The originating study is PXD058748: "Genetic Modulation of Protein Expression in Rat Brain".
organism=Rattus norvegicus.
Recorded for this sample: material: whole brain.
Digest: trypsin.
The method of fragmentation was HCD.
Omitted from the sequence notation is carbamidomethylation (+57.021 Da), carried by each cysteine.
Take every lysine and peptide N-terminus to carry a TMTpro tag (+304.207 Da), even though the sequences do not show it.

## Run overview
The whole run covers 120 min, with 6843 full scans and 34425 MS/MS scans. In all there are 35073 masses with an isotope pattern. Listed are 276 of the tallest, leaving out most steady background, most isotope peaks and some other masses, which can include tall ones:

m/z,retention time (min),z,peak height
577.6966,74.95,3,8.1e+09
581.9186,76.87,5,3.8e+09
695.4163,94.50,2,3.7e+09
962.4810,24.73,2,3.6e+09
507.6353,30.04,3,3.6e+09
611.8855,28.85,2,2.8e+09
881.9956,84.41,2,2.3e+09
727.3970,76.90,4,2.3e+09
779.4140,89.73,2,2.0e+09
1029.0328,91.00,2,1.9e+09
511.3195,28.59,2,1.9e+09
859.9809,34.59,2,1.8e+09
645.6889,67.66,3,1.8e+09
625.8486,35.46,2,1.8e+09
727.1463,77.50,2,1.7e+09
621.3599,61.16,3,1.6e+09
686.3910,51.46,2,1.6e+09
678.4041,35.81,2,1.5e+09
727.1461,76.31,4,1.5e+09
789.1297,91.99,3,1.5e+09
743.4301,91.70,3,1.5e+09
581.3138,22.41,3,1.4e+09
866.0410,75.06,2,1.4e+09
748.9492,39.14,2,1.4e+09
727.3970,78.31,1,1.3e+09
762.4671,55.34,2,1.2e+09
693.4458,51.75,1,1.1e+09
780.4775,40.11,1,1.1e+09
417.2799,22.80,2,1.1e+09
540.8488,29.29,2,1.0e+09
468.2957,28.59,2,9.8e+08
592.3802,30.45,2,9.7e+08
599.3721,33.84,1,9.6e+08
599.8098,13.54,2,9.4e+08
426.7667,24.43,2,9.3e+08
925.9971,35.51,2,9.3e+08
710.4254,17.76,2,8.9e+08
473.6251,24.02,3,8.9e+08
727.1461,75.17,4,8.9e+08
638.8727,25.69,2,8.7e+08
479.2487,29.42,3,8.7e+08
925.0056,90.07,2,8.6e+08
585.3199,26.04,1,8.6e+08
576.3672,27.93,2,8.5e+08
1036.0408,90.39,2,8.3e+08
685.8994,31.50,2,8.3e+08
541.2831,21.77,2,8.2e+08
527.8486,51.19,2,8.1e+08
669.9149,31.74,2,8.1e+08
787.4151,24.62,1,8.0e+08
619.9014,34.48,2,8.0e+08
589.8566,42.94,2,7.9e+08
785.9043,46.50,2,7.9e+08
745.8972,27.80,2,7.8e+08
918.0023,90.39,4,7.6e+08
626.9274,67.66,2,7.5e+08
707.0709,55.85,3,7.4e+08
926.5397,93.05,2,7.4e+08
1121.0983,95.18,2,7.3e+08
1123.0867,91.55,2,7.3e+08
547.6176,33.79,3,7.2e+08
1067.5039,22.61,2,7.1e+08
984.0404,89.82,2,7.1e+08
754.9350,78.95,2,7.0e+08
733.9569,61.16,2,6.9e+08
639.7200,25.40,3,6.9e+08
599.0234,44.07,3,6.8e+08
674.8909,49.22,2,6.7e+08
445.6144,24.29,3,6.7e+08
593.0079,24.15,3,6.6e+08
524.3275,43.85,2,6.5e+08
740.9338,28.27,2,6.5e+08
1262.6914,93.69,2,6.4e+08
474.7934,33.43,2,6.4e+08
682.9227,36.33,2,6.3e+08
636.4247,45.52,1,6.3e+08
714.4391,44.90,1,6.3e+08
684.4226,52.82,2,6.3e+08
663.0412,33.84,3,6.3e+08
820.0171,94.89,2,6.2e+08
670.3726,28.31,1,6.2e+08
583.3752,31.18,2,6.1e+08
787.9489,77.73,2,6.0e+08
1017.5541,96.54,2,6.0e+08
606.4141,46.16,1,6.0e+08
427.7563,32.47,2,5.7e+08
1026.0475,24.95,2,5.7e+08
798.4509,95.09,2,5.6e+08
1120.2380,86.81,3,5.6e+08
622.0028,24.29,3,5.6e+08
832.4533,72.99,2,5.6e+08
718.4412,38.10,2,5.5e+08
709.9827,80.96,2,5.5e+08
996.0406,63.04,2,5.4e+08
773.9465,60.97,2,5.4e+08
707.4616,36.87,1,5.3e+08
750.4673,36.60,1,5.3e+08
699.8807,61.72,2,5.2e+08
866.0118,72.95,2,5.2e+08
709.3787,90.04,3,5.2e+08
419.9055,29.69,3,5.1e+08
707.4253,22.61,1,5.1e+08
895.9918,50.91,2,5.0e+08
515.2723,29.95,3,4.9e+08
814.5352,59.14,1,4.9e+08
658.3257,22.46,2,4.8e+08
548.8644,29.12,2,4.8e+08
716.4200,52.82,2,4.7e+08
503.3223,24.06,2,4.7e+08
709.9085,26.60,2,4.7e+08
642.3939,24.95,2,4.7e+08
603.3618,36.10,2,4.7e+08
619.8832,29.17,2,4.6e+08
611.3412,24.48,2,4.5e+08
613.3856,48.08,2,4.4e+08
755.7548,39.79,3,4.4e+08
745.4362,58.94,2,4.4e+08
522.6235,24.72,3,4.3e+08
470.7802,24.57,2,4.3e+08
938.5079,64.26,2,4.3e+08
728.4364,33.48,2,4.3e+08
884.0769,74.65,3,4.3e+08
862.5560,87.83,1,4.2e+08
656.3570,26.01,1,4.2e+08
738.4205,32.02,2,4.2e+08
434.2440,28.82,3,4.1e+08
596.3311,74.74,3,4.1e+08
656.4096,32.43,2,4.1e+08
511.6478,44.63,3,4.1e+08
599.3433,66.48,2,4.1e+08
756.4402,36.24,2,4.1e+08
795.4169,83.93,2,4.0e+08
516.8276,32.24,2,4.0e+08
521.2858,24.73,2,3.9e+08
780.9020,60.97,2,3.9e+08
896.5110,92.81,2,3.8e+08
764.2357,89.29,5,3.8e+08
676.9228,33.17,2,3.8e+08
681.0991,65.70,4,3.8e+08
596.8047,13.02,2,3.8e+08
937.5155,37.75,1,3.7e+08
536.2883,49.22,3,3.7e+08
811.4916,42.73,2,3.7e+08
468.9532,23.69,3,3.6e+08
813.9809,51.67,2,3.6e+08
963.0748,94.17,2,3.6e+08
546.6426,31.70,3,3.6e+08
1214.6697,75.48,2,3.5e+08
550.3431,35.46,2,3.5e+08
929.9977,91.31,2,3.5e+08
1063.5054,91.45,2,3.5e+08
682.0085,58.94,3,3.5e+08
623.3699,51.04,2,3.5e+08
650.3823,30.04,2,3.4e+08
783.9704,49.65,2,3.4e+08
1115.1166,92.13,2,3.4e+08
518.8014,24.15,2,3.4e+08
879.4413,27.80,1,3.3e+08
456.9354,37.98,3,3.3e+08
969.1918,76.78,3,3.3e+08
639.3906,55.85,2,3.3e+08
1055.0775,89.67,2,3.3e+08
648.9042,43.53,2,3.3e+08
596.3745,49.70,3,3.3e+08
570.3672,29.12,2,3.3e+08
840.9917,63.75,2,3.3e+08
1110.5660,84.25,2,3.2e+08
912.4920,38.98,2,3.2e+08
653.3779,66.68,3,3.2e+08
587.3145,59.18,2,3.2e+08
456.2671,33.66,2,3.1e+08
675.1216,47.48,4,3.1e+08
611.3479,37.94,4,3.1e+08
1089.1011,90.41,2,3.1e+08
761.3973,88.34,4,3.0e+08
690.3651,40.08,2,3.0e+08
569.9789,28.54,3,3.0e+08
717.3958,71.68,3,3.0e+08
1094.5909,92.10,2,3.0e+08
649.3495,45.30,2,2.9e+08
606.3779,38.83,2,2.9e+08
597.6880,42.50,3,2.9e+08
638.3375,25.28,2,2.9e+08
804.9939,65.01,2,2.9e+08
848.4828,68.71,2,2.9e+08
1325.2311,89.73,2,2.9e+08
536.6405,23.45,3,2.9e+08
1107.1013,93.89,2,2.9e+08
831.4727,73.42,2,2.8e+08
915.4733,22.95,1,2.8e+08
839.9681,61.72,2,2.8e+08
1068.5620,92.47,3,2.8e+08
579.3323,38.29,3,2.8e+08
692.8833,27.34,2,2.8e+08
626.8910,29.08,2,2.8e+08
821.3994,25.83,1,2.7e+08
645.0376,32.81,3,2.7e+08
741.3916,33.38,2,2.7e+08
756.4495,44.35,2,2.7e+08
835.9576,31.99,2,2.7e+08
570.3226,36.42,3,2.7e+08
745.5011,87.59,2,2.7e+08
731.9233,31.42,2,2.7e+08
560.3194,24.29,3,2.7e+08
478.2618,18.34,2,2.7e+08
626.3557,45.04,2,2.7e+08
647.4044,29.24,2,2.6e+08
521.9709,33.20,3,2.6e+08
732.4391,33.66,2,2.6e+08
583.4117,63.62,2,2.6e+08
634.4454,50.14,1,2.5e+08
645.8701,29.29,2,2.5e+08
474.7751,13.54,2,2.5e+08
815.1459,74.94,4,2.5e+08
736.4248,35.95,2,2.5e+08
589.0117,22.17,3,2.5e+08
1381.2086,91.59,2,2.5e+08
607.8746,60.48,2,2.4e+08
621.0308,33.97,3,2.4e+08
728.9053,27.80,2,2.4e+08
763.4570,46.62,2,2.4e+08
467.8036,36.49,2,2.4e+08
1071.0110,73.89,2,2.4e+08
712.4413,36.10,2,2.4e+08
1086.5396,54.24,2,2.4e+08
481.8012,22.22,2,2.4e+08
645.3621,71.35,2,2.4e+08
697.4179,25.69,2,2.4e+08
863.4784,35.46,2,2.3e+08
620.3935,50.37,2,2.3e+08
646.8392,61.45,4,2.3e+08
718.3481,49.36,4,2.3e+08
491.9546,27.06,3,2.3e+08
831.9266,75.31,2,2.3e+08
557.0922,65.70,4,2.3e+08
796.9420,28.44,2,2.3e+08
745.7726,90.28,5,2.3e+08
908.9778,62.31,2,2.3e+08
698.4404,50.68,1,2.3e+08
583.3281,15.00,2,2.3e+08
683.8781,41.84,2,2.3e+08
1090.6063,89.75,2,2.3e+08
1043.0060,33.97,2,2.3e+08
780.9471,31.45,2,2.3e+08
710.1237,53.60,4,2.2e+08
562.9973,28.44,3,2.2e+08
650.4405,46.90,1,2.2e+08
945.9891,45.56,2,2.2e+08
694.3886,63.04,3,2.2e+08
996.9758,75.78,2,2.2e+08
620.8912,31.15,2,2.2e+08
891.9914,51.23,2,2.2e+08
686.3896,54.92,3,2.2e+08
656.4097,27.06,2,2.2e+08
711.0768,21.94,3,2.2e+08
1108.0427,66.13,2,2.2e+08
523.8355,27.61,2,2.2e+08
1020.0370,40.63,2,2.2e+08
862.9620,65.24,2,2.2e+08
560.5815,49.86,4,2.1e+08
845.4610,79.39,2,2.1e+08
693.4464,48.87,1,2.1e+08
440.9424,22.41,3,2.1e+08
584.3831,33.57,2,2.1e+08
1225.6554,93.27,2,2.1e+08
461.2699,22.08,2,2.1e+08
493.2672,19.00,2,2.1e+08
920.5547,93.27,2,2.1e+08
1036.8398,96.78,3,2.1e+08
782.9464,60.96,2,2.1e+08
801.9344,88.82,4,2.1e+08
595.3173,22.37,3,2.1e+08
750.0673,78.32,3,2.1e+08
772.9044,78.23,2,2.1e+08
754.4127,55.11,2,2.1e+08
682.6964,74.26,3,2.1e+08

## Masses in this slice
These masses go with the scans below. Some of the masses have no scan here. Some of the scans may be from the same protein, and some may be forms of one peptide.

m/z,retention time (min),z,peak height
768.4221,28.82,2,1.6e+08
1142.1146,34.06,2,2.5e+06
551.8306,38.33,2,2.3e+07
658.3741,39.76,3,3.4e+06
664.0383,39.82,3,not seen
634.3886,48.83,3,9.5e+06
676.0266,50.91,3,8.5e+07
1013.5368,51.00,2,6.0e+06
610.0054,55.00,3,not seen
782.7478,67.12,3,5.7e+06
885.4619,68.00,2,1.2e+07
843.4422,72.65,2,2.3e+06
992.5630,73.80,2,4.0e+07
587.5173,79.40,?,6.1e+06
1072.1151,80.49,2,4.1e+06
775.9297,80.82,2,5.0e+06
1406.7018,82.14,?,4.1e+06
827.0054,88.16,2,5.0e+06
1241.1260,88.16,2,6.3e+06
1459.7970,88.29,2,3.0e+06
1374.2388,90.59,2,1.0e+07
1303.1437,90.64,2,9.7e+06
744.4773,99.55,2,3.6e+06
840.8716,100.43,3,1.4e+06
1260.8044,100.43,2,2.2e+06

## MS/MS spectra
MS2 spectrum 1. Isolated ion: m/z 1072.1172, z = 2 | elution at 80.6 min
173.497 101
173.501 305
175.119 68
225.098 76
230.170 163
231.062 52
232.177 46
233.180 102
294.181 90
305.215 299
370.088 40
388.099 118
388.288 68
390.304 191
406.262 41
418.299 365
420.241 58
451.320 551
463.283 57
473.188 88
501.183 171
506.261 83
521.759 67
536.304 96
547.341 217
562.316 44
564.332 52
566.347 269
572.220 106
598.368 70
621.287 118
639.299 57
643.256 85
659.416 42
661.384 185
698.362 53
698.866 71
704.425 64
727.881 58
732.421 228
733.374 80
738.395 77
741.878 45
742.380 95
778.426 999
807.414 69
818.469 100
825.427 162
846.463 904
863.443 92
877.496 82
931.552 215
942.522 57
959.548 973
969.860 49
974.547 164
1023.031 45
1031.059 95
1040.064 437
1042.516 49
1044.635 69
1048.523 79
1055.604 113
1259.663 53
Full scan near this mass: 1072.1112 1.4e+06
Assignment: IENANLIPPVPDDK
Match probability: 99%
Protein: Thrombospondin-1 (Thbs1, A0A0G2JV24)
Peak identities: y1 +K 451.320 | y2 +D 566.347 | y4 +PD 778.426 | y5 +V 877.496 | y6 +P 974.547 | y7++ +P 536.304 | b1 +I 418.299 | b2 +E 547.341 | b3 +N 661.384 | b4 +A 732.421 | b5 +N 846.463 | b6 +L 959.548 | b6-NH3 942.522 | b7-NH3 1055.604 | a1 390.304 | a4 704.425 | a5 818.469 | a6 931.552 | DD internal 231.062 | PPV internal 294.181 | PPVPD internal 506.261 | PPVPDD internal 621.287 | cleaved tag 305.215

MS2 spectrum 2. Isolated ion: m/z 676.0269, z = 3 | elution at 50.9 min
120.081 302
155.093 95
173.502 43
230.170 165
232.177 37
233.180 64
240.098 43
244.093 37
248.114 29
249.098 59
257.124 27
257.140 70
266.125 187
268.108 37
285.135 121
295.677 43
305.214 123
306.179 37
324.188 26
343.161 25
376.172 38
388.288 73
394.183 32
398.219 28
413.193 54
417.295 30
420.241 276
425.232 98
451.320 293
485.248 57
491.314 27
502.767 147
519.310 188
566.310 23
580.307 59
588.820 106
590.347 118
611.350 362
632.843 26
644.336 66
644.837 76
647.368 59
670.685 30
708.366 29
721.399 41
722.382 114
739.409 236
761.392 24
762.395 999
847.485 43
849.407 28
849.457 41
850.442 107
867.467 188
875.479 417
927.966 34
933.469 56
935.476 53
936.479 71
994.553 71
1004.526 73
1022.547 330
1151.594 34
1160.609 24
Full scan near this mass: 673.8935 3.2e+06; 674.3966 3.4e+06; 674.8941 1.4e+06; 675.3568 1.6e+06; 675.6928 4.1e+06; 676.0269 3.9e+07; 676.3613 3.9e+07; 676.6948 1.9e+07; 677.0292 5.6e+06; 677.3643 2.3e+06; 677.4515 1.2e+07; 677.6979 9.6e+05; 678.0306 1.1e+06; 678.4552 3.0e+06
Assignment: DVAGDIFHQQCK
Match probability: 99%
Protein: Glucose-6-phosphate 1-dehydrogenase (G6pdx, P05370)
Peak identities: y1 +K 451.320 | y2 +C 611.350 | y2++ 306.179 | y3 +Q 739.409 | y4 +Q 867.467 | y5 +H 1004.526 | y5++ 502.767 | y6 +F 1151.594 | y7++ +I 632.843 | b1 +D 420.241 | b2 +V 519.310 | b3 +A 590.347 | b4 +G 647.368 | b5 +D 762.395 | b6 +I 875.479 | b7 +F 1022.547 | b8++ +H 580.307 | b9++ +Q 644.336 | b10++ +Q 708.366 | y3-H2O 721.399 | y3-NH3 722.382 | y4-H2O 849.457 | y4-NH3 850.442 | a2 491.314 | a6 847.485 | a7 994.553 | AGD internal 244.093 | QQ internal 257.124 | FH-CO internal 257.140 | HQ internal 266.125 | FH internal 285.135 | VAGD internal 343.161 | HQQ internal 394.183 | IFH internal 398.219 | FHQ internal 413.193 | Imm-F 120.081 | cleaved tag 305.214 | b9++ iso1 644.837

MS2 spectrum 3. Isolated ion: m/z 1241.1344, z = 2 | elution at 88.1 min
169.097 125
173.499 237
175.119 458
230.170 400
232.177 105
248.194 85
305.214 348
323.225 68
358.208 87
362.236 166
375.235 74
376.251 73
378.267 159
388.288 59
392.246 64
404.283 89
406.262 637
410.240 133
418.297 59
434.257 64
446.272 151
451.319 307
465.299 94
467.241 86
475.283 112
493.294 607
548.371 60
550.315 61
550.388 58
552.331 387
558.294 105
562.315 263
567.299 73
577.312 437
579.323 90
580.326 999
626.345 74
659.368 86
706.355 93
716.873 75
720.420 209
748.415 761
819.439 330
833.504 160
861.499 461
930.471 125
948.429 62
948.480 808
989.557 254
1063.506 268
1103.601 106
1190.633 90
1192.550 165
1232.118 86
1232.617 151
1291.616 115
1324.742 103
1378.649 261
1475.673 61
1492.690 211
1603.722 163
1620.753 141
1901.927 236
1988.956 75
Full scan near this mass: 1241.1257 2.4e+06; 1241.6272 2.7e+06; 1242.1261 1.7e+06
Assignment: TSSPAIQNSVEDELEMATVR
Match probability: 90%
Protein: Kv channel-interacting protein 4 (Kcnip4, Q99MG9)
Peak identities: y1 +R 175.119 | y3 +TV 375.235 | y4 +A 446.272 | y5 +M 577.312 | y6 +E 706.355 | y7 +L 819.439 | y8 +E 948.480 | y9 +D 1063.506 | y10 +E 1192.550 | y11 +V 1291.616 | y12 +S 1378.649 | y13 +N 1492.690 | y14 +Q 1620.753 | y17 +PAI 1901.927 | y18 +S 1988.956 | b1 +T 406.262 | b2 +S 493.294 | b3 +S 580.326 | b5 +PA 748.415 | b6 +I 861.499 | b7 +Q 989.557 | b8 +N 1103.601 | b9 +S 1190.633 | y3-NH3 358.208 | y8-H2O 930.471 | y13-NH3 1475.673 | y14-NH3 1603.722 | b2-H2O 475.283 | b3-H2O 562.315 | b4-H2O 659.368 | a1 378.267 | a2 465.299 | a3 552.331 | a5 720.420 | a6 833.504 | parent-H2O++ 1232.118 | parent-NH3++ 1232.617 | PA internal 169.097 | PAIQ internal 410.240 | cleaved tag 305.214

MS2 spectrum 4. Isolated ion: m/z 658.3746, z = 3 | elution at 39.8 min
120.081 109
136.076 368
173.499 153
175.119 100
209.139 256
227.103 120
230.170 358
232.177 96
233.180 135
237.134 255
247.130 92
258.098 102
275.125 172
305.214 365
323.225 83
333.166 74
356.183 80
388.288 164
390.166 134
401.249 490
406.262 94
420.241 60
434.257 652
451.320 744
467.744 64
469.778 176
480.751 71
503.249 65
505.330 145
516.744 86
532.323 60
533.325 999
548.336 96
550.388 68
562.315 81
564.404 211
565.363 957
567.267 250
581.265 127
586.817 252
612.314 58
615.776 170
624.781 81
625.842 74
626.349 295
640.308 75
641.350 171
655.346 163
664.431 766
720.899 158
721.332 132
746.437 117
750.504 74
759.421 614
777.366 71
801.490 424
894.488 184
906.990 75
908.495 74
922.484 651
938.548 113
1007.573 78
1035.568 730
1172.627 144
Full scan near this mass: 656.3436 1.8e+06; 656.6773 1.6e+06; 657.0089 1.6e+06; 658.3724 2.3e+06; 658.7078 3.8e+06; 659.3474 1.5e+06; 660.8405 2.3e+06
Assignment: EVPEYLHHVNK
Match probability: 99%
Protein: Cullin-4B (Cul4b, A6JMK5)
Peak identities: y1 +K 451.320 | y2 +N 565.363 | y3 +V 664.431 | y4 +H 801.490 | y4++ 401.249 | y5 +H 938.548 | y5++ 469.778 | y9++ 720.899 | b1 +E 434.257 | b2 +V 533.325 | b4 +PE 759.421 | b5 +Y 922.484 | b6 +L 1035.568 | b7 +H 1172.627 | b7++ 586.817 | b8++ +H 655.346 | y2-NH3 548.336 | a1 406.262 | a2 505.330 | a5 894.488 | a6 1007.573 | HV-CO internal 209.139 | PE internal 227.103 | HV internal 237.134 | HH-CO internal 247.130 | HH internal 275.125 | PEY internal 390.166 | PEYL internal 503.249 | PEYLH internal 640.308 | PEYLHH internal 777.366 | Imm-Y 136.076 | cleaved tag 305.214

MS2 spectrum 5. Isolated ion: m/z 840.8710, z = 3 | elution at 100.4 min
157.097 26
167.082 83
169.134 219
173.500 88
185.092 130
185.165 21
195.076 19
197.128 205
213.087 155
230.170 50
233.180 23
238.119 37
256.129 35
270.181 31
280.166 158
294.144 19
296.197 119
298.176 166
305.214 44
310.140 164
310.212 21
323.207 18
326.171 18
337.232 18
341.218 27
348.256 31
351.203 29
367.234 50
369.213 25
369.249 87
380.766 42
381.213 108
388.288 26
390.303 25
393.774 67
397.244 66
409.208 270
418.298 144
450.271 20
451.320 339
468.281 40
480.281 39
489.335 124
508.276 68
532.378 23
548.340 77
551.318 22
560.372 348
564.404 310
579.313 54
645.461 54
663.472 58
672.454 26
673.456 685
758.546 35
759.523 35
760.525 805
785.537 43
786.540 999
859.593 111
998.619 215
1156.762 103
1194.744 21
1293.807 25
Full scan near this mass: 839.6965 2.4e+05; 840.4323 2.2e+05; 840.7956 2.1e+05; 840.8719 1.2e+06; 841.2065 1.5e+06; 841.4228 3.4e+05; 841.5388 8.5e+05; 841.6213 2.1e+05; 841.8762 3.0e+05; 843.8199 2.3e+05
Assignment: LAAIIPDPVVAPSIVPVLK
Match probability: 99%
Protein: Cleavage stimulation factor subunit 3 (Cstf3, F1M4W7)
Peak identities: y1 +K 451.320 | y2 +L 564.404 | y3 +V 663.472 | y4 +P 760.525 | y4++ 380.766 | y5 +V 859.593 | y8 +PSI 1156.762 | b1 +L 418.298 | b2 +A 489.335 | b3 +A 560.372 | b4 +I 673.456 | b5 +I 786.540 | b7 +PD 998.619 | b9 +PV 1194.744 | b10 +V 1293.807 | y3-H2O 645.461 | a1 390.303 | a3 532.378 | a5 758.546 | PS-CO internal 157.097 | PS-H2O internal 167.082 | PV-CO internal 169.134 | PS internal 185.092 | PV internal 197.128 | PD internal 213.087 | APS-H2O internal 238.119 | APS internal 256.129 | VVA internal 270.181 | PSI-H2O internal 280.166 | PVV internal 296.197 | PSI internal 298.176 | PDP internal 310.140 | IVP internal 310.212 | IPD internal 326.171 | PVVA internal 367.234 | APSI internal 369.213 | AAII internal 369.249 | PSIV internal 397.244 | PDPV internal 409.208 | PDPVV internal 508.276 | PVVAPS internal 551.318 | PDPVVA internal 579.313 | cleaved tag 305.214

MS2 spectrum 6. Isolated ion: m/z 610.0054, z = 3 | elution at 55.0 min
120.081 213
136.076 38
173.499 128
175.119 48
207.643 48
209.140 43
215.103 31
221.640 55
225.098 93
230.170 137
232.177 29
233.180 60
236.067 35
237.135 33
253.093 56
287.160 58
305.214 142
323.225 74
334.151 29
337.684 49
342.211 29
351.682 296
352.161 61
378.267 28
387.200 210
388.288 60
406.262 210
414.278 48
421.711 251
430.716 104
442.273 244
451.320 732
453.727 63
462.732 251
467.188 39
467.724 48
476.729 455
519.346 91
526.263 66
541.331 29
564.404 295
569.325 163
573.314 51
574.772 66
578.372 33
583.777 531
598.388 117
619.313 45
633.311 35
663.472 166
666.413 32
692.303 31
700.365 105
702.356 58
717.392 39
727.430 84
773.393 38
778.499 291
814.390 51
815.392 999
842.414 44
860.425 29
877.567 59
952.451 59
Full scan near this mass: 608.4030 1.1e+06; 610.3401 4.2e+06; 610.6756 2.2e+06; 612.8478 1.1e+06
Assignment: HMEASLQEFK
Match probability: 90%
Protein: Insulin-like growth factor-binding protein 5 (Igfbp5, P24594)
Peak identities: y1 +K 451.320 | y2 +F 598.388 | y3 +E 727.430 | b1 +H 442.273 | b1++ 221.640 | b2 +M 573.314 | b2++ 287.160 | b3 +E 702.356 | b3++ 351.682 | b4 +A 773.393 | b4++ 387.200 | b5 +S 860.425 | b5++ 430.716 | b5-H2O 842.414 | b5-H2O++ 421.711 | a1 414.278 | Imm-F 120.081 | cleaved tag 305.214

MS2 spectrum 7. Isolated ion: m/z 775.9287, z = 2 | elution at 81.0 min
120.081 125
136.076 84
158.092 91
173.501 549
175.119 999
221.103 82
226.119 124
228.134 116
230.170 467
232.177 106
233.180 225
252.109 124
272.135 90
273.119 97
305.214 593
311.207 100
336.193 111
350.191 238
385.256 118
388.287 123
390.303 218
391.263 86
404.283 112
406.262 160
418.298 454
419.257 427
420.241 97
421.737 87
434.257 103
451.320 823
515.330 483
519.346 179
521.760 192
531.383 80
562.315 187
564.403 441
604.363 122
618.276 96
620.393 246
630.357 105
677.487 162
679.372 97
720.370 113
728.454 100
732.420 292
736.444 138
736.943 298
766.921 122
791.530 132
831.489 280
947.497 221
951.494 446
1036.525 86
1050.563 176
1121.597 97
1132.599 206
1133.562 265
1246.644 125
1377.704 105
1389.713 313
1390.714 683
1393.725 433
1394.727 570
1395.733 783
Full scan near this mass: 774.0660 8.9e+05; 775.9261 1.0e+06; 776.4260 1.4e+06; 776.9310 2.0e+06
Assignment: LGEGAVLSMVDR
Match probability: 90%
Protein: Acid sphingomyelinase-like phosphodiesterase (Smpdl3b, Q4V7D9)
Peak identities: y1 +R 175.119 | y6 720.370 | y9 +GAV 947.497 | y11 +GE 1133.562 | b1 +L 418.298 | b3 +GE 604.363 | b5 +GA 732.420 | b6 +V 831.489 | y1-NH3 158.092 | y2-H2O 272.135 | y2-NH3 273.119 | a1 390.303 | parent-H2O++ 766.921 | GAV internal 228.134 | cleaved tag 305.214

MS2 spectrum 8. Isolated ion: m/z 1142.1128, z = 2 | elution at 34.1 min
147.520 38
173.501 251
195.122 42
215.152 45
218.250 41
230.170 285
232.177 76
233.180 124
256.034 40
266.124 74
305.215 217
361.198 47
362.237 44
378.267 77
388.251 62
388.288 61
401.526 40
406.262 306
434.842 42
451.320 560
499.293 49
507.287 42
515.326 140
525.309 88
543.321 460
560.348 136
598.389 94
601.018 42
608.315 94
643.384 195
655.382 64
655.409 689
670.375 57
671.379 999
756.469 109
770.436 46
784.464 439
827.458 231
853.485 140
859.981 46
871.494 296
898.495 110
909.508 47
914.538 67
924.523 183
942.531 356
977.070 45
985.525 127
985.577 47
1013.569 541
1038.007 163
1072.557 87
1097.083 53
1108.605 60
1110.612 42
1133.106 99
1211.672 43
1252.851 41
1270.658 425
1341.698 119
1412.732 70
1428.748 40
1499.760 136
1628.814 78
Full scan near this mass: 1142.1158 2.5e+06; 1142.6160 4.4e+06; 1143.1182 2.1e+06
Assignment: THQISAAPTSSAGDGFK
Match probability: 99%
Protein: Sterol carrier protein 2 (Scp2, P11915)
Peak identities: y1 +K 451.320 | y2 +F 598.389 | y3 +G 655.409 | y4 +D 770.436 | y5 +G 827.458 | y6 +A 898.495 | y7 +S 985.525 | y8 +S 1072.557 | y10 +PT 1270.658 | y11 +A 1341.698 | y12 +A 1412.732 | y13 +S 1499.760 | b1 +T 406.262 | b2 +H 543.321 | b3 +Q 671.379 | b4 +I 784.464 | b5 +S 871.494 | b6 +A 942.531 | b7 +A 1013.569 | b8 +P 1110.612 | b9 +T 1211.672 | b14 1628.814 | b2-H2O 525.309 | b5-H2O 853.485 | b6-H2O 924.523 | a1 378.267 | a2 515.326 | a3 643.384 | a4 756.469 | a6 914.538 | a7 985.577 | parent-H2O++ 1133.106 | HQ internal 266.124 | cleaved tag 305.215

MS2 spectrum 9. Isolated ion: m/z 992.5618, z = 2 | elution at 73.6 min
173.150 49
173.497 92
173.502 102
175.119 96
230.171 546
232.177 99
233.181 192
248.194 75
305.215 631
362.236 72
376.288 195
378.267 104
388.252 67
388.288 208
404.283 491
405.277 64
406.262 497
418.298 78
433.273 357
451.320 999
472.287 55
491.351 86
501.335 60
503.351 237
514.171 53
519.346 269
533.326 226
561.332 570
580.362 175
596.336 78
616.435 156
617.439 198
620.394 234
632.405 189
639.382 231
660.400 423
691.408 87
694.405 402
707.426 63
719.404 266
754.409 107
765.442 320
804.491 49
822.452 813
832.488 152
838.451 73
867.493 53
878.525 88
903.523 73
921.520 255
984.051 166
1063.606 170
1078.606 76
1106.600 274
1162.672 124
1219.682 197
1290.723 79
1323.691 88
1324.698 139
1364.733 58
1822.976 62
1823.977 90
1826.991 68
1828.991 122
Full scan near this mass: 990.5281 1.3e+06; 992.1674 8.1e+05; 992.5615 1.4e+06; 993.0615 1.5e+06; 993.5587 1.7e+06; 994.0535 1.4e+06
Assignment: TLTSDVANLANEK
Match probability: 99%
Protein: Rho-associated protein kinase 2 (Rock2, Q62868)
Peak identities: y1 +K 451.320 | y2 +E 580.362 | y3 +N 694.405 | y4 +A 765.442 | y5 +L 878.525 | y7 +AN 1063.606 | y8 +V 1162.672 | y10 +SD 1364.733 | b1 +T 406.262 | b2 +L 519.346 | b3 +T 620.394 | b4 +S 707.426 | b5 +D 822.452 | b6 +V 921.520 | b8 +AN 1106.600 | b9 +L 1219.682 | b10 +A 1290.723 | b2-H2O 501.335 | a1 378.267 | a2 491.351 | a8 1078.606 | parent-NH3++ 984.051 | cleaved tag 305.215

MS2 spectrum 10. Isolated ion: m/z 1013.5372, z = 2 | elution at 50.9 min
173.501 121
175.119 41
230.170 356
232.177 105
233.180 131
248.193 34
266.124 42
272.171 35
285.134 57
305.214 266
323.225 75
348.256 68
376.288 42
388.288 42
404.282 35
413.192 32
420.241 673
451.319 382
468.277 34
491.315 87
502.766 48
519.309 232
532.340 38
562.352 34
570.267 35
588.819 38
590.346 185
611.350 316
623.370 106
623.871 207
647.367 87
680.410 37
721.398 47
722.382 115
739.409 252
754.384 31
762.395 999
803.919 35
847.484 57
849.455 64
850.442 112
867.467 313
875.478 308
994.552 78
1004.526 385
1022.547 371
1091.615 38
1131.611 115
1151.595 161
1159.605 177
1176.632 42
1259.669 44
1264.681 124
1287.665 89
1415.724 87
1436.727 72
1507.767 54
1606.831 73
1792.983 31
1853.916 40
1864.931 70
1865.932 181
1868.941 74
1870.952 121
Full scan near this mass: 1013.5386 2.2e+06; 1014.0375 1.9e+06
The same neutral mass as scan 2, in a different charge state and at about the same time. Shared peaks include that scan's b6, b7, y1, y2, y3, y4, y5 and y6.
Assignment: DVAGDIFHQQCK
Match probability: 99%
Protein: Glucose-6-phosphate 1-dehydrogenase (G6pdx, P05370)
Peak identities: y1 +K 451.319 | y2 +C 611.350 | y3 +Q 739.409 | y4 +Q 867.467 | y5 +H 1004.526 | y6 +F 1151.595 | y7 +I 1264.681 | y9 +GD 1436.727 | y10 +A 1507.767 | y10++ 754.384 | y11 +V 1606.831 | y11++ 803.919 | b1 +D 420.241 | b2 +V 519.309 | b3 +A 590.346 | b4 +G 647.367 | b5 +D 762.395 | b6 +I 875.478 | b7 +F 1022.547 | b8 +H 1159.605 | b9 +Q 1287.665 | b10 +Q 1415.724 | y3-H2O 721.398 | y3-NH3 722.382 | y4-H2O 849.455 | y4-NH3 850.442 | a2 491.315 | a3 562.352 | a6 847.484 | a7 994.552 | a8 1131.611 | a9 1259.669 | HQ internal 266.124 | FH internal 285.134 | FHQ internal 413.192 | cleaved tag 305.214

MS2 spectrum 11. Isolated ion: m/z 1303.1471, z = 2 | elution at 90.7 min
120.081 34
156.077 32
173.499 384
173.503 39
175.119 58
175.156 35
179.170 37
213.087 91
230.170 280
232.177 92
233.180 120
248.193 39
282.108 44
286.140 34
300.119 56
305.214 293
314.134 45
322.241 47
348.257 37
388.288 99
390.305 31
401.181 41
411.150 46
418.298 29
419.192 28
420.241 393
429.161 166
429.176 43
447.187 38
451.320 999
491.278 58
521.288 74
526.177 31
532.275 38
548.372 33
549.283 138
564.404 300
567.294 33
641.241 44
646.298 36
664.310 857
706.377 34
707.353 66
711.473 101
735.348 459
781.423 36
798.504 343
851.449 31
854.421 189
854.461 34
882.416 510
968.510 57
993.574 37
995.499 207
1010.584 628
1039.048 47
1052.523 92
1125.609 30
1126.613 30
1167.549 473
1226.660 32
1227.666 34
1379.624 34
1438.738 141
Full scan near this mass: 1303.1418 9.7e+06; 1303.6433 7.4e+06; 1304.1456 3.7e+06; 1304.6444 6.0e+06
Assignment: DEDAFLGDPDTDPDSFLK
Match probability: 99%
Protein: Glutathione hydrolase 7 (Ggt7, Q99MZ4)
Peak identities: y1 +K 451.320 | y2 +L 564.404 | y3 +F 711.473 | y4 +S 798.504 | y6 +PD 1010.584 | y7 +D 1125.609 | y8 +T 1226.660 | y10 +PD 1438.738 | b1 +D 420.241 | b2 +E 549.283 | b3 +D 664.310 | b4 +A 735.348 | b5 +F 882.416 | b6 +L 995.499 | b7 +G 1052.523 | b8 +D 1167.549 | b10 +PD 1379.624 | b3-H2O 646.298 | a2 521.288 | a4 707.353 | a5 854.421 | DP internal 213.087 | PDS-H2O internal 282.108 | LGD internal 286.140 | PDS internal 300.119 | PDT internal 314.134 | DPDT internal 429.161 | PDSF internal 447.187 | PDTDPD internal 641.241 | Imm-F 120.081 | cleaved tag 305.214 | y7 iso1 1126.613 | y8 iso1 1227.666

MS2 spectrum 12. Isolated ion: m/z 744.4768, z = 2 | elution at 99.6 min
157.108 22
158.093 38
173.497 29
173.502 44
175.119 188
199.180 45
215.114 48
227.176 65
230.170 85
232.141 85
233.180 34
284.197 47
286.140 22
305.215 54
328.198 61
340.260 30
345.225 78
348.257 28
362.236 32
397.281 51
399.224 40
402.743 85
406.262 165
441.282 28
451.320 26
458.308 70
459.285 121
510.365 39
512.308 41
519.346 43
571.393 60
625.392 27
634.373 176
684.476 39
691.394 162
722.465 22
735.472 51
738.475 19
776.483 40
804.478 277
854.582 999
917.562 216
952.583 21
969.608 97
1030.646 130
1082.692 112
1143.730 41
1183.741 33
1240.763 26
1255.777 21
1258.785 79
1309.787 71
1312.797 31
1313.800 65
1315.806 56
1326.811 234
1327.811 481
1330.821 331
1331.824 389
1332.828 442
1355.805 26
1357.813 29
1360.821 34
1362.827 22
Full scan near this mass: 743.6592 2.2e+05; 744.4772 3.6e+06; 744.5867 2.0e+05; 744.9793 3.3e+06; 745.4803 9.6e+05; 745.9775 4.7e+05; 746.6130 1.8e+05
Assignment: TIDGILLLIGR
Match probability: 99%
Protein: a variant or close relative of Cullin-4B (Cul4b, A6JMK5)
Peak identities: y1 +R 175.119 | y2 +G 232.141 | y3 +I 345.225 | y4 +L 458.308 | y5 +L 571.393 | y6 +L 684.476 | y8 +GI 854.582 | y9 +D 969.608 | y10 +I 1082.692 | b1 +T 406.262 | b2 +I 519.346 | b3 +D 634.373 | b4 +G 691.394 | b5 +I 804.478 | b6 +L 917.562 | b7 +L 1030.646 | b8 +L 1143.730 | y1-H2O 157.108 | y1-NH3 158.093 | y2-NH3 215.114 | y3-NH3 328.198 | y4-NH3 441.282 | y9-NH3 952.583 | a5 776.483 | parent-H2O++ 735.472 | IL-CO internal 199.180 | IL internal 227.176 | GIL internal 284.197 | IDG internal 286.140 | ILL internal 340.260 | GILL internal 397.281 | IDGI internal 399.224 | cleaved tag 305.215

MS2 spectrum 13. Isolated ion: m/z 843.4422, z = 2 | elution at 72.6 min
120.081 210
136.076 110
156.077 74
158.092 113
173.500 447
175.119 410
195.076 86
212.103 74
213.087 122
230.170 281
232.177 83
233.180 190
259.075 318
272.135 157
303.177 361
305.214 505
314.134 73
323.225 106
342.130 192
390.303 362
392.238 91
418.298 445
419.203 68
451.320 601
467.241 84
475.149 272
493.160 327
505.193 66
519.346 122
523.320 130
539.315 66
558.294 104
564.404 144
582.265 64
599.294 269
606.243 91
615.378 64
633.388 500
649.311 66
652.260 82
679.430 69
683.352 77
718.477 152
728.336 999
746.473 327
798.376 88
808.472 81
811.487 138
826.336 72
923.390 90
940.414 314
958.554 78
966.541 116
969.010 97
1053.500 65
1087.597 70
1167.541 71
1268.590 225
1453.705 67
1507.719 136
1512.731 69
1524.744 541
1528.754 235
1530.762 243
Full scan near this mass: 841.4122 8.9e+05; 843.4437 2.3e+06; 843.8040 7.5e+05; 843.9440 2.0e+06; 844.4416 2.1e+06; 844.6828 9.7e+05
Assignment: ITNIPDEYFNR
Match probability: 99%
Protein: Lumican (Lum, P51886)
Peak identities: y1 +R 175.119 | y4 +YFN 599.294 | y5 +E 728.336 | y7 +PD 940.414 | y8 +I 1053.500 | y9 +N 1167.541 | y10 +T 1268.590 | b1 +I 418.298 | b2 +T 519.346 | b3 +N 633.388 | b4 +I 746.473 | b6 +PD 958.554 | b7 +E 1087.597 | y1-NH3 158.092 | y2-NH3 272.135 | y3-NH3 419.203 | y4-NH3 582.265 | y6-NH3 826.336 | y7-NH3 923.390 | b3-H2O 615.378 | a1 390.303 | a4 718.477 | PD internal 213.087 | PDE internal 342.130 | PDEY internal 505.193 | PDEYF internal 652.260 | Imm-F 120.081 | Imm-Y 136.076 | cleaved tag 305.214

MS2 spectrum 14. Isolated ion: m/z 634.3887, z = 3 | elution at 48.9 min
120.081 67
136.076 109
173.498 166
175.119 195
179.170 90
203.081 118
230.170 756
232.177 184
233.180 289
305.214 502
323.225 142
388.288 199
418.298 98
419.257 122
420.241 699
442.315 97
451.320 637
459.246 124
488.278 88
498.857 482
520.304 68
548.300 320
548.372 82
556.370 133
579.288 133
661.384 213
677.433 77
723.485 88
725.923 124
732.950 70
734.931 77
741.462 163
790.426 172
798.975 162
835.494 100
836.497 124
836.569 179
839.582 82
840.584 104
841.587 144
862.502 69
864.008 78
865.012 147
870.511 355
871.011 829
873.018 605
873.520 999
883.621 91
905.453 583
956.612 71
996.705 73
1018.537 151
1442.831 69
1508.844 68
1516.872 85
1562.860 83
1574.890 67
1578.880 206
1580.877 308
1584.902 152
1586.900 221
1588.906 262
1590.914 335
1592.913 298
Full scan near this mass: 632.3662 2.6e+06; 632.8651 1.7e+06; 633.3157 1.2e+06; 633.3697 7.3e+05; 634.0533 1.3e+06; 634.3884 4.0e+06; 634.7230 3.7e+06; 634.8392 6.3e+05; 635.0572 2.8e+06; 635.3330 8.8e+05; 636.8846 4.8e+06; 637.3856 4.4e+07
Assignment: DQLEDLKK
Match probability: 99%
Protein: Rho-associated protein kinase 2 (Rock2, Q62868)
Peak identities: y1 +K 451.320 | y2 +K 883.621 | y2++ 442.315 | y3 +L 996.705 | y3++ 498.857 | y4++ +D 556.370 | y6++ +LE 677.433 | y7++ +Q 741.462 | b1 +D 420.241 | b2 +Q 548.300 | b3 +L 661.384 | b4 +E 790.426 | b5 +D 905.453 | b6 +L 1018.537 | b7++ +K 725.923 | y7-NH3++ 732.950 | a2 520.304 | cleaved tag 305.214

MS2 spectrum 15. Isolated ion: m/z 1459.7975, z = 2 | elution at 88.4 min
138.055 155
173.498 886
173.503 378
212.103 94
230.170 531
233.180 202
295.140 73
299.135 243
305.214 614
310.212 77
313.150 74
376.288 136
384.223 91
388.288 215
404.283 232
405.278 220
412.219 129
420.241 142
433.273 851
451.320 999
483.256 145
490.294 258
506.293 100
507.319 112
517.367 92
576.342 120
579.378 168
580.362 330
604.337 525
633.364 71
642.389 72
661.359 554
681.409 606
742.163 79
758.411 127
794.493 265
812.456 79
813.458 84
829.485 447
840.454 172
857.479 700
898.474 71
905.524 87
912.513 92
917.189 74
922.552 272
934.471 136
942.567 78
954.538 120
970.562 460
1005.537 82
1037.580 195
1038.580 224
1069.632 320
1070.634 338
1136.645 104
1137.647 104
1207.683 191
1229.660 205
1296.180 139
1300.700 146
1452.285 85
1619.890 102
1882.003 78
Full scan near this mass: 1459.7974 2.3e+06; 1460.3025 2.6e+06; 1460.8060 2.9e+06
Assignment: QGNGPVLVCAPSNIAVDQLTEK
Match probability: 99%
Protein: Regulator of nonsense transcripts 1 (Upf1, A0A0U1RS25)
Peak identities: y1 +K 451.320 | y2 +E 580.362 | y3 +T 681.409 | y4 +L 794.493 | y5 +Q 922.552 | y6 +D 1037.580 | y7 +V 1136.645 | y8 +A 1207.683 | b1 +Q 433.273 | b2 +G 490.294 | b3 +N 604.337 | b4 +G 661.359 | b5 +P 758.411 | b6 +V 857.479 | b7 +L 970.562 | b8 +V 1069.632 | b9 +C 1229.660 | b10 +A 1300.700 | b16 1882.003 | y5-NH3 905.524 | b6-NH3 840.454 | a1 405.278 | a3 576.342 | a4 633.364 | a6 829.485 | a7 942.567 | PSN internal 299.135 | PVL internal 310.212 | PSNI internal 412.219 | PSNIA internal 483.256 | cleaved tag 305.214 | y6 iso1 1038.580 | b8 iso1 1070.634 | y7 iso1 1137.647

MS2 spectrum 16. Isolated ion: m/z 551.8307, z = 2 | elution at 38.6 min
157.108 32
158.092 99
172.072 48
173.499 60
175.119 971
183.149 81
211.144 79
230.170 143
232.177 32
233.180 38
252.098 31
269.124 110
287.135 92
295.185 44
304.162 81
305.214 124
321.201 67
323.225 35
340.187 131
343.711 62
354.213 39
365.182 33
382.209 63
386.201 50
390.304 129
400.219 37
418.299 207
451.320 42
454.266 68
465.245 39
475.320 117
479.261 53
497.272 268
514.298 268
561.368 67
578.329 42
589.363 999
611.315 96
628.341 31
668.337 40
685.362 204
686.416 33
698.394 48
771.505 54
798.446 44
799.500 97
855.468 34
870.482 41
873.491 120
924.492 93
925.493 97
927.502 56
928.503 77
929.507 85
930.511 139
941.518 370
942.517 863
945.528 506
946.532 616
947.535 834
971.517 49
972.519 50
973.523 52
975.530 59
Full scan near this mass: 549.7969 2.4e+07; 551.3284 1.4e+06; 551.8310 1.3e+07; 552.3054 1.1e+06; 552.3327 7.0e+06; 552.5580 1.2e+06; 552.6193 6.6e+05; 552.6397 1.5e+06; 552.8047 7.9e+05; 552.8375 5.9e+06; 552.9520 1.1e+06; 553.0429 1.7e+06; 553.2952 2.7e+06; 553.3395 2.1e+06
Assignment: IGNPLER
Match probability: 99%
Protein: Cytosolic 10-formyltetrahydrofolate dehydrogenase (Aldh1l1, P28037)
Peak identities: y1 +R 175.119 | y2 +E 304.162 | y4 +PL 514.298 | y5 +N 628.341 | y6 +G 685.362 | b1 +I 418.299 | b2 +G 475.320 | b3 +N 589.363 | b4 +P 686.416 | b5 +L 799.500 | y1-H2O 157.108 | y1-NH3 158.092 | y2-NH3 287.135 | y3-NH3 400.219 | y4-NH3 497.272 | y5-NH3 611.315 | y6-NH3 668.337 | a1 390.304 | a3 561.368 | a5 771.505 | GNP internal 269.124 | PLE internal 340.187 | GNPL internal 382.209 | cleaved tag 305.214

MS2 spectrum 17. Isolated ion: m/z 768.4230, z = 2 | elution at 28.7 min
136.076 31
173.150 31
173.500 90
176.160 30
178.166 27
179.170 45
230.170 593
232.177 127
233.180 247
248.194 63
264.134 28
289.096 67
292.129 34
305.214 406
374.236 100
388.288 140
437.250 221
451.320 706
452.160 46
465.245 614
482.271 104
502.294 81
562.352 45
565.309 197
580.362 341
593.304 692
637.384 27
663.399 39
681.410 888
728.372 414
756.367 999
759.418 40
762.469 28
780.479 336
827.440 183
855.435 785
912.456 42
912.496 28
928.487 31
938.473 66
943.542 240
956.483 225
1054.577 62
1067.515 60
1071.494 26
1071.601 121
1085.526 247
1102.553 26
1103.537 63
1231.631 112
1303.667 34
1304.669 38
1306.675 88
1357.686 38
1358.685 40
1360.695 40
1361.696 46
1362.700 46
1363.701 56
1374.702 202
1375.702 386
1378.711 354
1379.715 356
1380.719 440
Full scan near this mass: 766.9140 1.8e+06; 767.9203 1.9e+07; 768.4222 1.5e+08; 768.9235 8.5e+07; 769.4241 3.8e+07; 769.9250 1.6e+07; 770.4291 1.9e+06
Assignment: CQYVTEK
Match probability: 99%
Protein: Fructose-bisphosphate aldolase A (Aldoa, P05065)
Peak identities: y1 +K 451.320 | y2 +E 580.362 | y3 +T 681.410 | y4 +V 780.479 | y5 +Y 943.542 | y6 +Q 1071.601 | b1 +C 465.245 | b2 +Q 593.304 | b3 +Y 756.367 | b4 +V 855.435 | b5 +T 956.483 | b6 +E 1085.526 | y2-H2O 562.352 | y3-H2O 663.399 | y4-H2O 762.469 | y6-NH3 1054.577 | b5-H2O 938.473 | b6-H2O 1067.515 | a1 437.250 | a2 565.309 | a3 728.372 | a4 827.440 | a5 928.487 | parent-H2O++ 759.418 | QY-CO internal 264.134 | QY internal 292.129 | Imm-Y 136.076 | cleaved tag 305.214

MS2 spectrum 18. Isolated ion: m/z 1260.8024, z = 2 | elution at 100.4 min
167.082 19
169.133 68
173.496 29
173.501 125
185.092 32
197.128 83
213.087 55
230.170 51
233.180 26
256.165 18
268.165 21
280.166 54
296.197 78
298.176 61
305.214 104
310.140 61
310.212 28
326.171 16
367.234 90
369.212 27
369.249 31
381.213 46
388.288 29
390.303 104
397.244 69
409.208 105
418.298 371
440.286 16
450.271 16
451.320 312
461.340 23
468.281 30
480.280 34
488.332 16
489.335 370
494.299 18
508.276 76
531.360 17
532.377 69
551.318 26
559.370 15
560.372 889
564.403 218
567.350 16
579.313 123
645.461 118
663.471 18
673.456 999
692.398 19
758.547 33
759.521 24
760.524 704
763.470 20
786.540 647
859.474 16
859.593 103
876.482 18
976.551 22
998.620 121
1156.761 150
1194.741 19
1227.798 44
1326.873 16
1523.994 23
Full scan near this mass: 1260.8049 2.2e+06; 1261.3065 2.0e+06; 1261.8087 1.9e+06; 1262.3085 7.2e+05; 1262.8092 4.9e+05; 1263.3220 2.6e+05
Same neutral mass as scan 5, in a different charge state and at about the same time. The peaks in common include that scan's b7, b9, y1, y2, y3, y4, y5 and y8.
Assignment: LAAIIPDPVVAPSIVPVLK
Match probability: 99%
Protein: Cleavage stimulation factor subunit 3 (Cstf3, F1M4W7)
Peak identities: y1 +K 451.320 | y2 +L 564.403 | y3 +V 663.471 | y4 +P 760.524 | y5 +V 859.593 | y8 +PSI 1156.761 | y9 +A 1227.798 | y10 +V 1326.873 | b1 +L 418.298 | b2 +A 489.335 | b3 +A 560.372 | b4 +I 673.456 | b5 +I 786.540 | b7 +PD 998.620 | b9 +PV 1194.741 | y3-H2O 645.461 | a1 390.303 | a2 461.340 | a3 532.377 | a5 758.547 | PS-H2O internal 167.082 | PV-CO internal 169.133 | PS internal 185.092 | PV internal 197.128 | PD internal 213.087 | AAI internal 256.165 | VAP internal 268.165 | PSI-H2O internal 280.166 | PVV internal 296.197 | PSI internal 298.176 | PDP internal 310.140 | IVP internal 310.212 | IPD internal 326.171 | PVVA internal 367.234 | APSI internal 369.212 | AAII internal 369.249 | PSIV internal 397.244 | PDPV internal 409.208 | PSIVP internal 494.299 | PDPVV internal 508.276 | PVVAPS internal 551.318 | PDPVVA internal 579.313 | cleaved tag 305.214

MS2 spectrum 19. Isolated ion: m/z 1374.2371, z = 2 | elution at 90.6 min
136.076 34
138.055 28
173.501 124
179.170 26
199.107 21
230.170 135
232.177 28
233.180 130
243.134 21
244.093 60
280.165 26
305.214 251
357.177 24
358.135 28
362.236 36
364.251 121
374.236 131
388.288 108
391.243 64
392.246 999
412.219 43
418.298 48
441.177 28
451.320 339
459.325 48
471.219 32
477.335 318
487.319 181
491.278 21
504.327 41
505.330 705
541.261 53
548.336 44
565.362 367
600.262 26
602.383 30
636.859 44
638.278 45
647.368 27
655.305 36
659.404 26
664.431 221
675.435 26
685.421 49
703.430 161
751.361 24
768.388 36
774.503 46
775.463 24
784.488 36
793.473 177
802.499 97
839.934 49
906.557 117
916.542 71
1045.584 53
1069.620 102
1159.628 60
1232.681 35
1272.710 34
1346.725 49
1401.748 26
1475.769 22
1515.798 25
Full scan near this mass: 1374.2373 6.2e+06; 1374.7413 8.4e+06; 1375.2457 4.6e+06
Assignment: SIPTVNENLENYYLEVNK
Match probability: 99%
Protein: Lumican (Lum, P51886)
Peak identities: y1 +K 451.320 | y2 +N 565.362 | y3 +V 664.431 | y4 +E 793.473 | y5 +L 906.557 | y6 +Y 1069.620 | y7 +Y 1232.681 | y8 +N 1346.725 | y9 +E 1475.769 | b1 +S 392.246 | b2 +I 505.330 | b3 +P 602.383 | b4 +T 703.430 | b5 +V 802.499 | b6 +N 916.542 | b7 +E 1045.584 | b8 +N 1159.628 | b9 +L 1272.710 | b10 +E 1401.748 | b11 +N 1515.798 | y2-NH3 548.336 | y4-H2O 775.463 | b2-H2O 487.319 | b4-H2O 685.421 | b5-H2O 784.488 | a1 364.251 | a2 477.335 | a4 675.435 | a5 774.503 | PT internal 199.107 | LE internal 243.134 | NE internal 244.093 | ENL internal 357.177 | NEN internal 358.135 | PTVN internal 412.219 | NYY internal 441.177 | NENL internal 471.219 | PTVNE internal 541.261 | PTVNEN internal 655.305 | Imm-Y 136.076 | cleaved tag 305.214

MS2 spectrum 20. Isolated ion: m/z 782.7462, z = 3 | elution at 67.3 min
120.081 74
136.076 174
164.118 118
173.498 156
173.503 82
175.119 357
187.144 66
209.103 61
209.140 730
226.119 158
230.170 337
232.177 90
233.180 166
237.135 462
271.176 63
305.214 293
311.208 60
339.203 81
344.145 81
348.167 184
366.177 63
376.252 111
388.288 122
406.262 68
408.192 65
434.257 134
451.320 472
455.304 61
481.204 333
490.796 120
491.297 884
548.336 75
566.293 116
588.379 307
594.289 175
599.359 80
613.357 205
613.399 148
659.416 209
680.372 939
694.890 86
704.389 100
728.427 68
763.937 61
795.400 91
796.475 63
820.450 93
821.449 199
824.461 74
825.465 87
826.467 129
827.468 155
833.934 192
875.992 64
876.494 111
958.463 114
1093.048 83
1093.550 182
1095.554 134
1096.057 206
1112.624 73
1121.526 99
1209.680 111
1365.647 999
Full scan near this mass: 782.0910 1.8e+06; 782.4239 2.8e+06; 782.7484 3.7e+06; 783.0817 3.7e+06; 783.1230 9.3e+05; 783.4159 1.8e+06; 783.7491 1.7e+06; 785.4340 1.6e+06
Assignment: EKDPFYYDYQTLR
Match probability: 99%
Protein: FXYD domain-containing ion transport regulator 6 (Fxyd6, Q91XV6)
Peak identities: y1 +R 175.119 | y5 680.372 | y6 +D 795.400 | y7 +Y 958.463 | y8 +Y 1121.526 | y10 +PF 1365.647 | b1 +E 434.257 | b3++ +KD 491.297 | b5++ +PF 613.357 | b6++ +Y 694.890 | b8++ +YD 833.934 | y2-NH3 271.176 | a1 406.262 | PFY internal 408.192 | Imm-F 120.081 | Imm-Y 136.076 | cleaved tag 305.214

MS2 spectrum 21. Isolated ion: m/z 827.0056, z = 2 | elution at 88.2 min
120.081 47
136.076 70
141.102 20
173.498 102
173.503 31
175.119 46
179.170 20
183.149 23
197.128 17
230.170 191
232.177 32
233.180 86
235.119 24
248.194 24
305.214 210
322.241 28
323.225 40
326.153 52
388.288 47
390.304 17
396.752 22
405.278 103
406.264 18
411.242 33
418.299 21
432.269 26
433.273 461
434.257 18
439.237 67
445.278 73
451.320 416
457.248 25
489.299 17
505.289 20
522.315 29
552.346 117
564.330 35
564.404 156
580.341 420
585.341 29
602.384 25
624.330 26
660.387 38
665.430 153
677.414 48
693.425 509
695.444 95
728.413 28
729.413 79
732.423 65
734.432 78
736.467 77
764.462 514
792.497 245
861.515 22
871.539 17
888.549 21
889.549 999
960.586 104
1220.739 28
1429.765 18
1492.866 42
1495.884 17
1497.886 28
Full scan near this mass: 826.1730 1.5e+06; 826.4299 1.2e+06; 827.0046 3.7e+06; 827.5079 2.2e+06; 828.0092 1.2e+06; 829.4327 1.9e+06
Assignment: QFLAPPMLK
Match probability: 99%
Protein: SH3 and multiple ankyrin repeat domains protein 2 (Shank2, Q9QX74)
Peak identities: y1 +K 451.320 | y2 +L 564.404 | y3 +M 695.444 | y4 +P 792.497 | y4++ 396.752 | y5 +P 889.549 | y5++ 445.278 | y6 +A 960.586 | y8 +FL 1220.739 | b1 +Q 433.273 | b2 +F 580.341 | b3 +L 693.425 | b4 +A 764.462 | b5 +P 861.515 | a1 405.278 | a2 552.346 | a3 665.430 | a4 736.467 | PPM internal 326.153 | PPML internal 439.237 | Imm-F 120.081 | cleaved tag 305.214

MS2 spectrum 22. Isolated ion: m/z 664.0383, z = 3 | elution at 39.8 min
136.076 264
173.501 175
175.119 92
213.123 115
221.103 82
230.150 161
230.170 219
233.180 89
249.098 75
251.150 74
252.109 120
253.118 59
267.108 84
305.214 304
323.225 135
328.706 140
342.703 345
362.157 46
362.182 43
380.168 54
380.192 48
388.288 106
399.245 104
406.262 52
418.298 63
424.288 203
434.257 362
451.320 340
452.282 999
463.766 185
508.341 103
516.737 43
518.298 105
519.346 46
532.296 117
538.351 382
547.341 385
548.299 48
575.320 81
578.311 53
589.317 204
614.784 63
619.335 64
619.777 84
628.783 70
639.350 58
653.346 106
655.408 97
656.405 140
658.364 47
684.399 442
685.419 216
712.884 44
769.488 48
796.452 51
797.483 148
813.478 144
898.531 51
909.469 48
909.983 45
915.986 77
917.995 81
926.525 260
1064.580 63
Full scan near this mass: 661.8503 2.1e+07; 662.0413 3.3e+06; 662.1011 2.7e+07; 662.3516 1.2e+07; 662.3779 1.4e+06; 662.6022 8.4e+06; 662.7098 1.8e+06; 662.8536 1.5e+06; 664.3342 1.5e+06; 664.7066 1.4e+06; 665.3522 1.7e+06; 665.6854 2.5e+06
Assignment: ELHLEHNQFSK
Match probability: 99%
Protein: Leucine-rich repeat transmembrane neuronal protein 3 (Lrrtm3, D3ZAL8) (or a close relative)
Peak identities: y1 +K 451.320 | y2 +S 538.351 | y3 +F 685.419 | y4 +Q 813.478 | y6 +HN 1064.580 | b1 +E 434.257 | b2 +L 547.341 | b3 +H 684.399 | b3++ 342.703 | b4 +L 797.483 | b4++ 399.245 | b5 +E 926.525 | b5++ 463.766 | b6++ +H 532.296 | b7++ +N 589.317 | b8++ +Q 653.346 | y4-NH3 796.452 | a1 406.262 | a2 519.346 | a3 656.405 | a4 769.488 | a5 898.531 | parent-NH3+++ 658.364 | EH-H2O internal 249.098 | LH internal 251.150 | HN internal 252.109 | EH internal 267.108 | HLE-H2O internal 362.182 | HNQ internal 380.168 | HLE internal 380.192 | cleaved tag 305.214

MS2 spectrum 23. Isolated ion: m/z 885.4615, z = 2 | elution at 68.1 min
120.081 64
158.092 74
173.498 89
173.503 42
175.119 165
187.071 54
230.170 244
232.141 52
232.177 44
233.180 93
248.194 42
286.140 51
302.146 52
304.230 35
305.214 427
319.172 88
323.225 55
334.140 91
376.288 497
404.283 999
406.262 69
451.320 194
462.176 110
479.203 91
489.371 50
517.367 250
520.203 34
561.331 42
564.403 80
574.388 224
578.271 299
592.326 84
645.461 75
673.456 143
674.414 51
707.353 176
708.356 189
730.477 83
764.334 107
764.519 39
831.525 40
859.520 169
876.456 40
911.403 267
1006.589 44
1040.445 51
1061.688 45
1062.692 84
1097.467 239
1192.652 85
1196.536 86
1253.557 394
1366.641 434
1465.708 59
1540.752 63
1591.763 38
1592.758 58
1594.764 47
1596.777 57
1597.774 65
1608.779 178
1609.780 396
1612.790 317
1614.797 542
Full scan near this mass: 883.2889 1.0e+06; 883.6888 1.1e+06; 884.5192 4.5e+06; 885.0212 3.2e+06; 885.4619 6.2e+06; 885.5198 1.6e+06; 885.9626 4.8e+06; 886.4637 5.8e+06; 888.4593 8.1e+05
Assignment: VIGVGEFGEVCSGR
Match probability: 99%
Protein: receptor protein-tyrosine kinase (Epha4, D3ZZK3)
Peak identities: y1 +R 175.119 | y2 +G 232.141 | y3 +S 319.172 | y4 +C 479.203 | y5 +V 578.271 | y7 +GE 764.334 | y8 +F 911.403 | y9 +E 1040.445 | y10 +G 1097.467 | y11 +V 1196.536 | y12 +G 1253.557 | y13 +I 1366.641 | b1 +V 404.283 | b2 +I 517.367 | b3 +G 574.388 | b4 +V 673.456 | b5 +G 730.477 | b6 +E 859.520 | b7 +F 1006.589 | b9 +GE 1192.652 | y1-NH3 158.092 | y3-NH3 302.146 | y4-NH3 462.176 | a1 376.288 | a2 489.371 | a4 645.461 | a6 831.525 | parent-H2O++ 876.456 | GE internal 187.071 | VGE internal 286.140 | GEF internal 334.140 | Imm-F 120.081 | cleaved tag 305.214

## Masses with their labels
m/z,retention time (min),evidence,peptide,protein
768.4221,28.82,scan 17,CQYVTEK,Aldoa
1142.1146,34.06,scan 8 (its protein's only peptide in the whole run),THQISAAPTSSAGDGFK,Scp2 (rests on one peptide)
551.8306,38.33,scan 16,IGNPLER,Aldh1l1
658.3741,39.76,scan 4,EVPEYLHHVNK,Cul4b
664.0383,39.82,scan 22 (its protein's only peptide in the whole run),ELHLEHNQFSK,Lrrtm3 (or a close relative) (rests on one peptide)
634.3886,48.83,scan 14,DQLEDLKK,Rock2
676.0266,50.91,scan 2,DVAGDIFHQQCK,G6pdx
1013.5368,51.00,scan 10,DVAGDIFHQQCK,G6pdx
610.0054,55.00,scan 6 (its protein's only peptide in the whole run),HMEASLQEFK,Igfbp5 (rests on one peptide)
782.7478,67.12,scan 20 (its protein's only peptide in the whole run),EKDPFYYDYQTLR,Fxyd6 (rests on one peptide)
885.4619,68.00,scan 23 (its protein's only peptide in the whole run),VIGVGEFGEVCSGR,Epha4 (rests on one peptide)
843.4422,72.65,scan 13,ITNIPDEYFNR,Lum
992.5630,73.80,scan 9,TLTSDVANLANEK,Rock2
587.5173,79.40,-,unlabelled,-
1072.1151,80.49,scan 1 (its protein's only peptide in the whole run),IENANLIPPVPDDK,Thbs1 (rests on one peptide)
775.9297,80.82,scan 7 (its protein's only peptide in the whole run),LGEGAVLSMVDR,Smpdl3b (rests on one peptide)
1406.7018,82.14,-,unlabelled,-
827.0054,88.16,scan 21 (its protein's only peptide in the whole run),QFLAPPMLK,Shank2 (rests on one peptide)
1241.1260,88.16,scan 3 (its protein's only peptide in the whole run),TSSPAIQNSVEDELEMATVR,Kcnip4 (rests on one peptide)
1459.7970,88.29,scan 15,QGNGPVLVCAPSNIAVDQLTEK,Upf1
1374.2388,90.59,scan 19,SIPTVNENLENYYLEVNK,Lum
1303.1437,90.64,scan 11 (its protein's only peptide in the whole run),DEDAFLGDPDTDPDSFLK,Ggt7 (rests on one peptide)
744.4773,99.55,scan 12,TIDGILLLIGR,a variant or close relative of Cul4b
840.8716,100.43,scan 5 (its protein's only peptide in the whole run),LAAIIPDPVVAPSIVPVLK,Cstf3 (rests on one peptide)
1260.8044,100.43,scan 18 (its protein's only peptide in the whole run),LAAIIPDPVVAPSIVPVLK,Cstf3 (rests on one peptide)

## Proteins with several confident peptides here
- Scans 4 and 12: 2 peptides of Cullin-4B (Cul4b, A6JMK5) or of its close relatives.
- Scans 9 and 14: 2 peptides of Rho-associated protein kinase 2 (Rock2, Q62868). These scans cover residues 538-545 and 977-989 of its 1388 residues.
- Scans 13 and 19: 2 peptides of Lumican (Lum, P51886). These scans cover residues 217-227 and 268-285 of its 338 residues.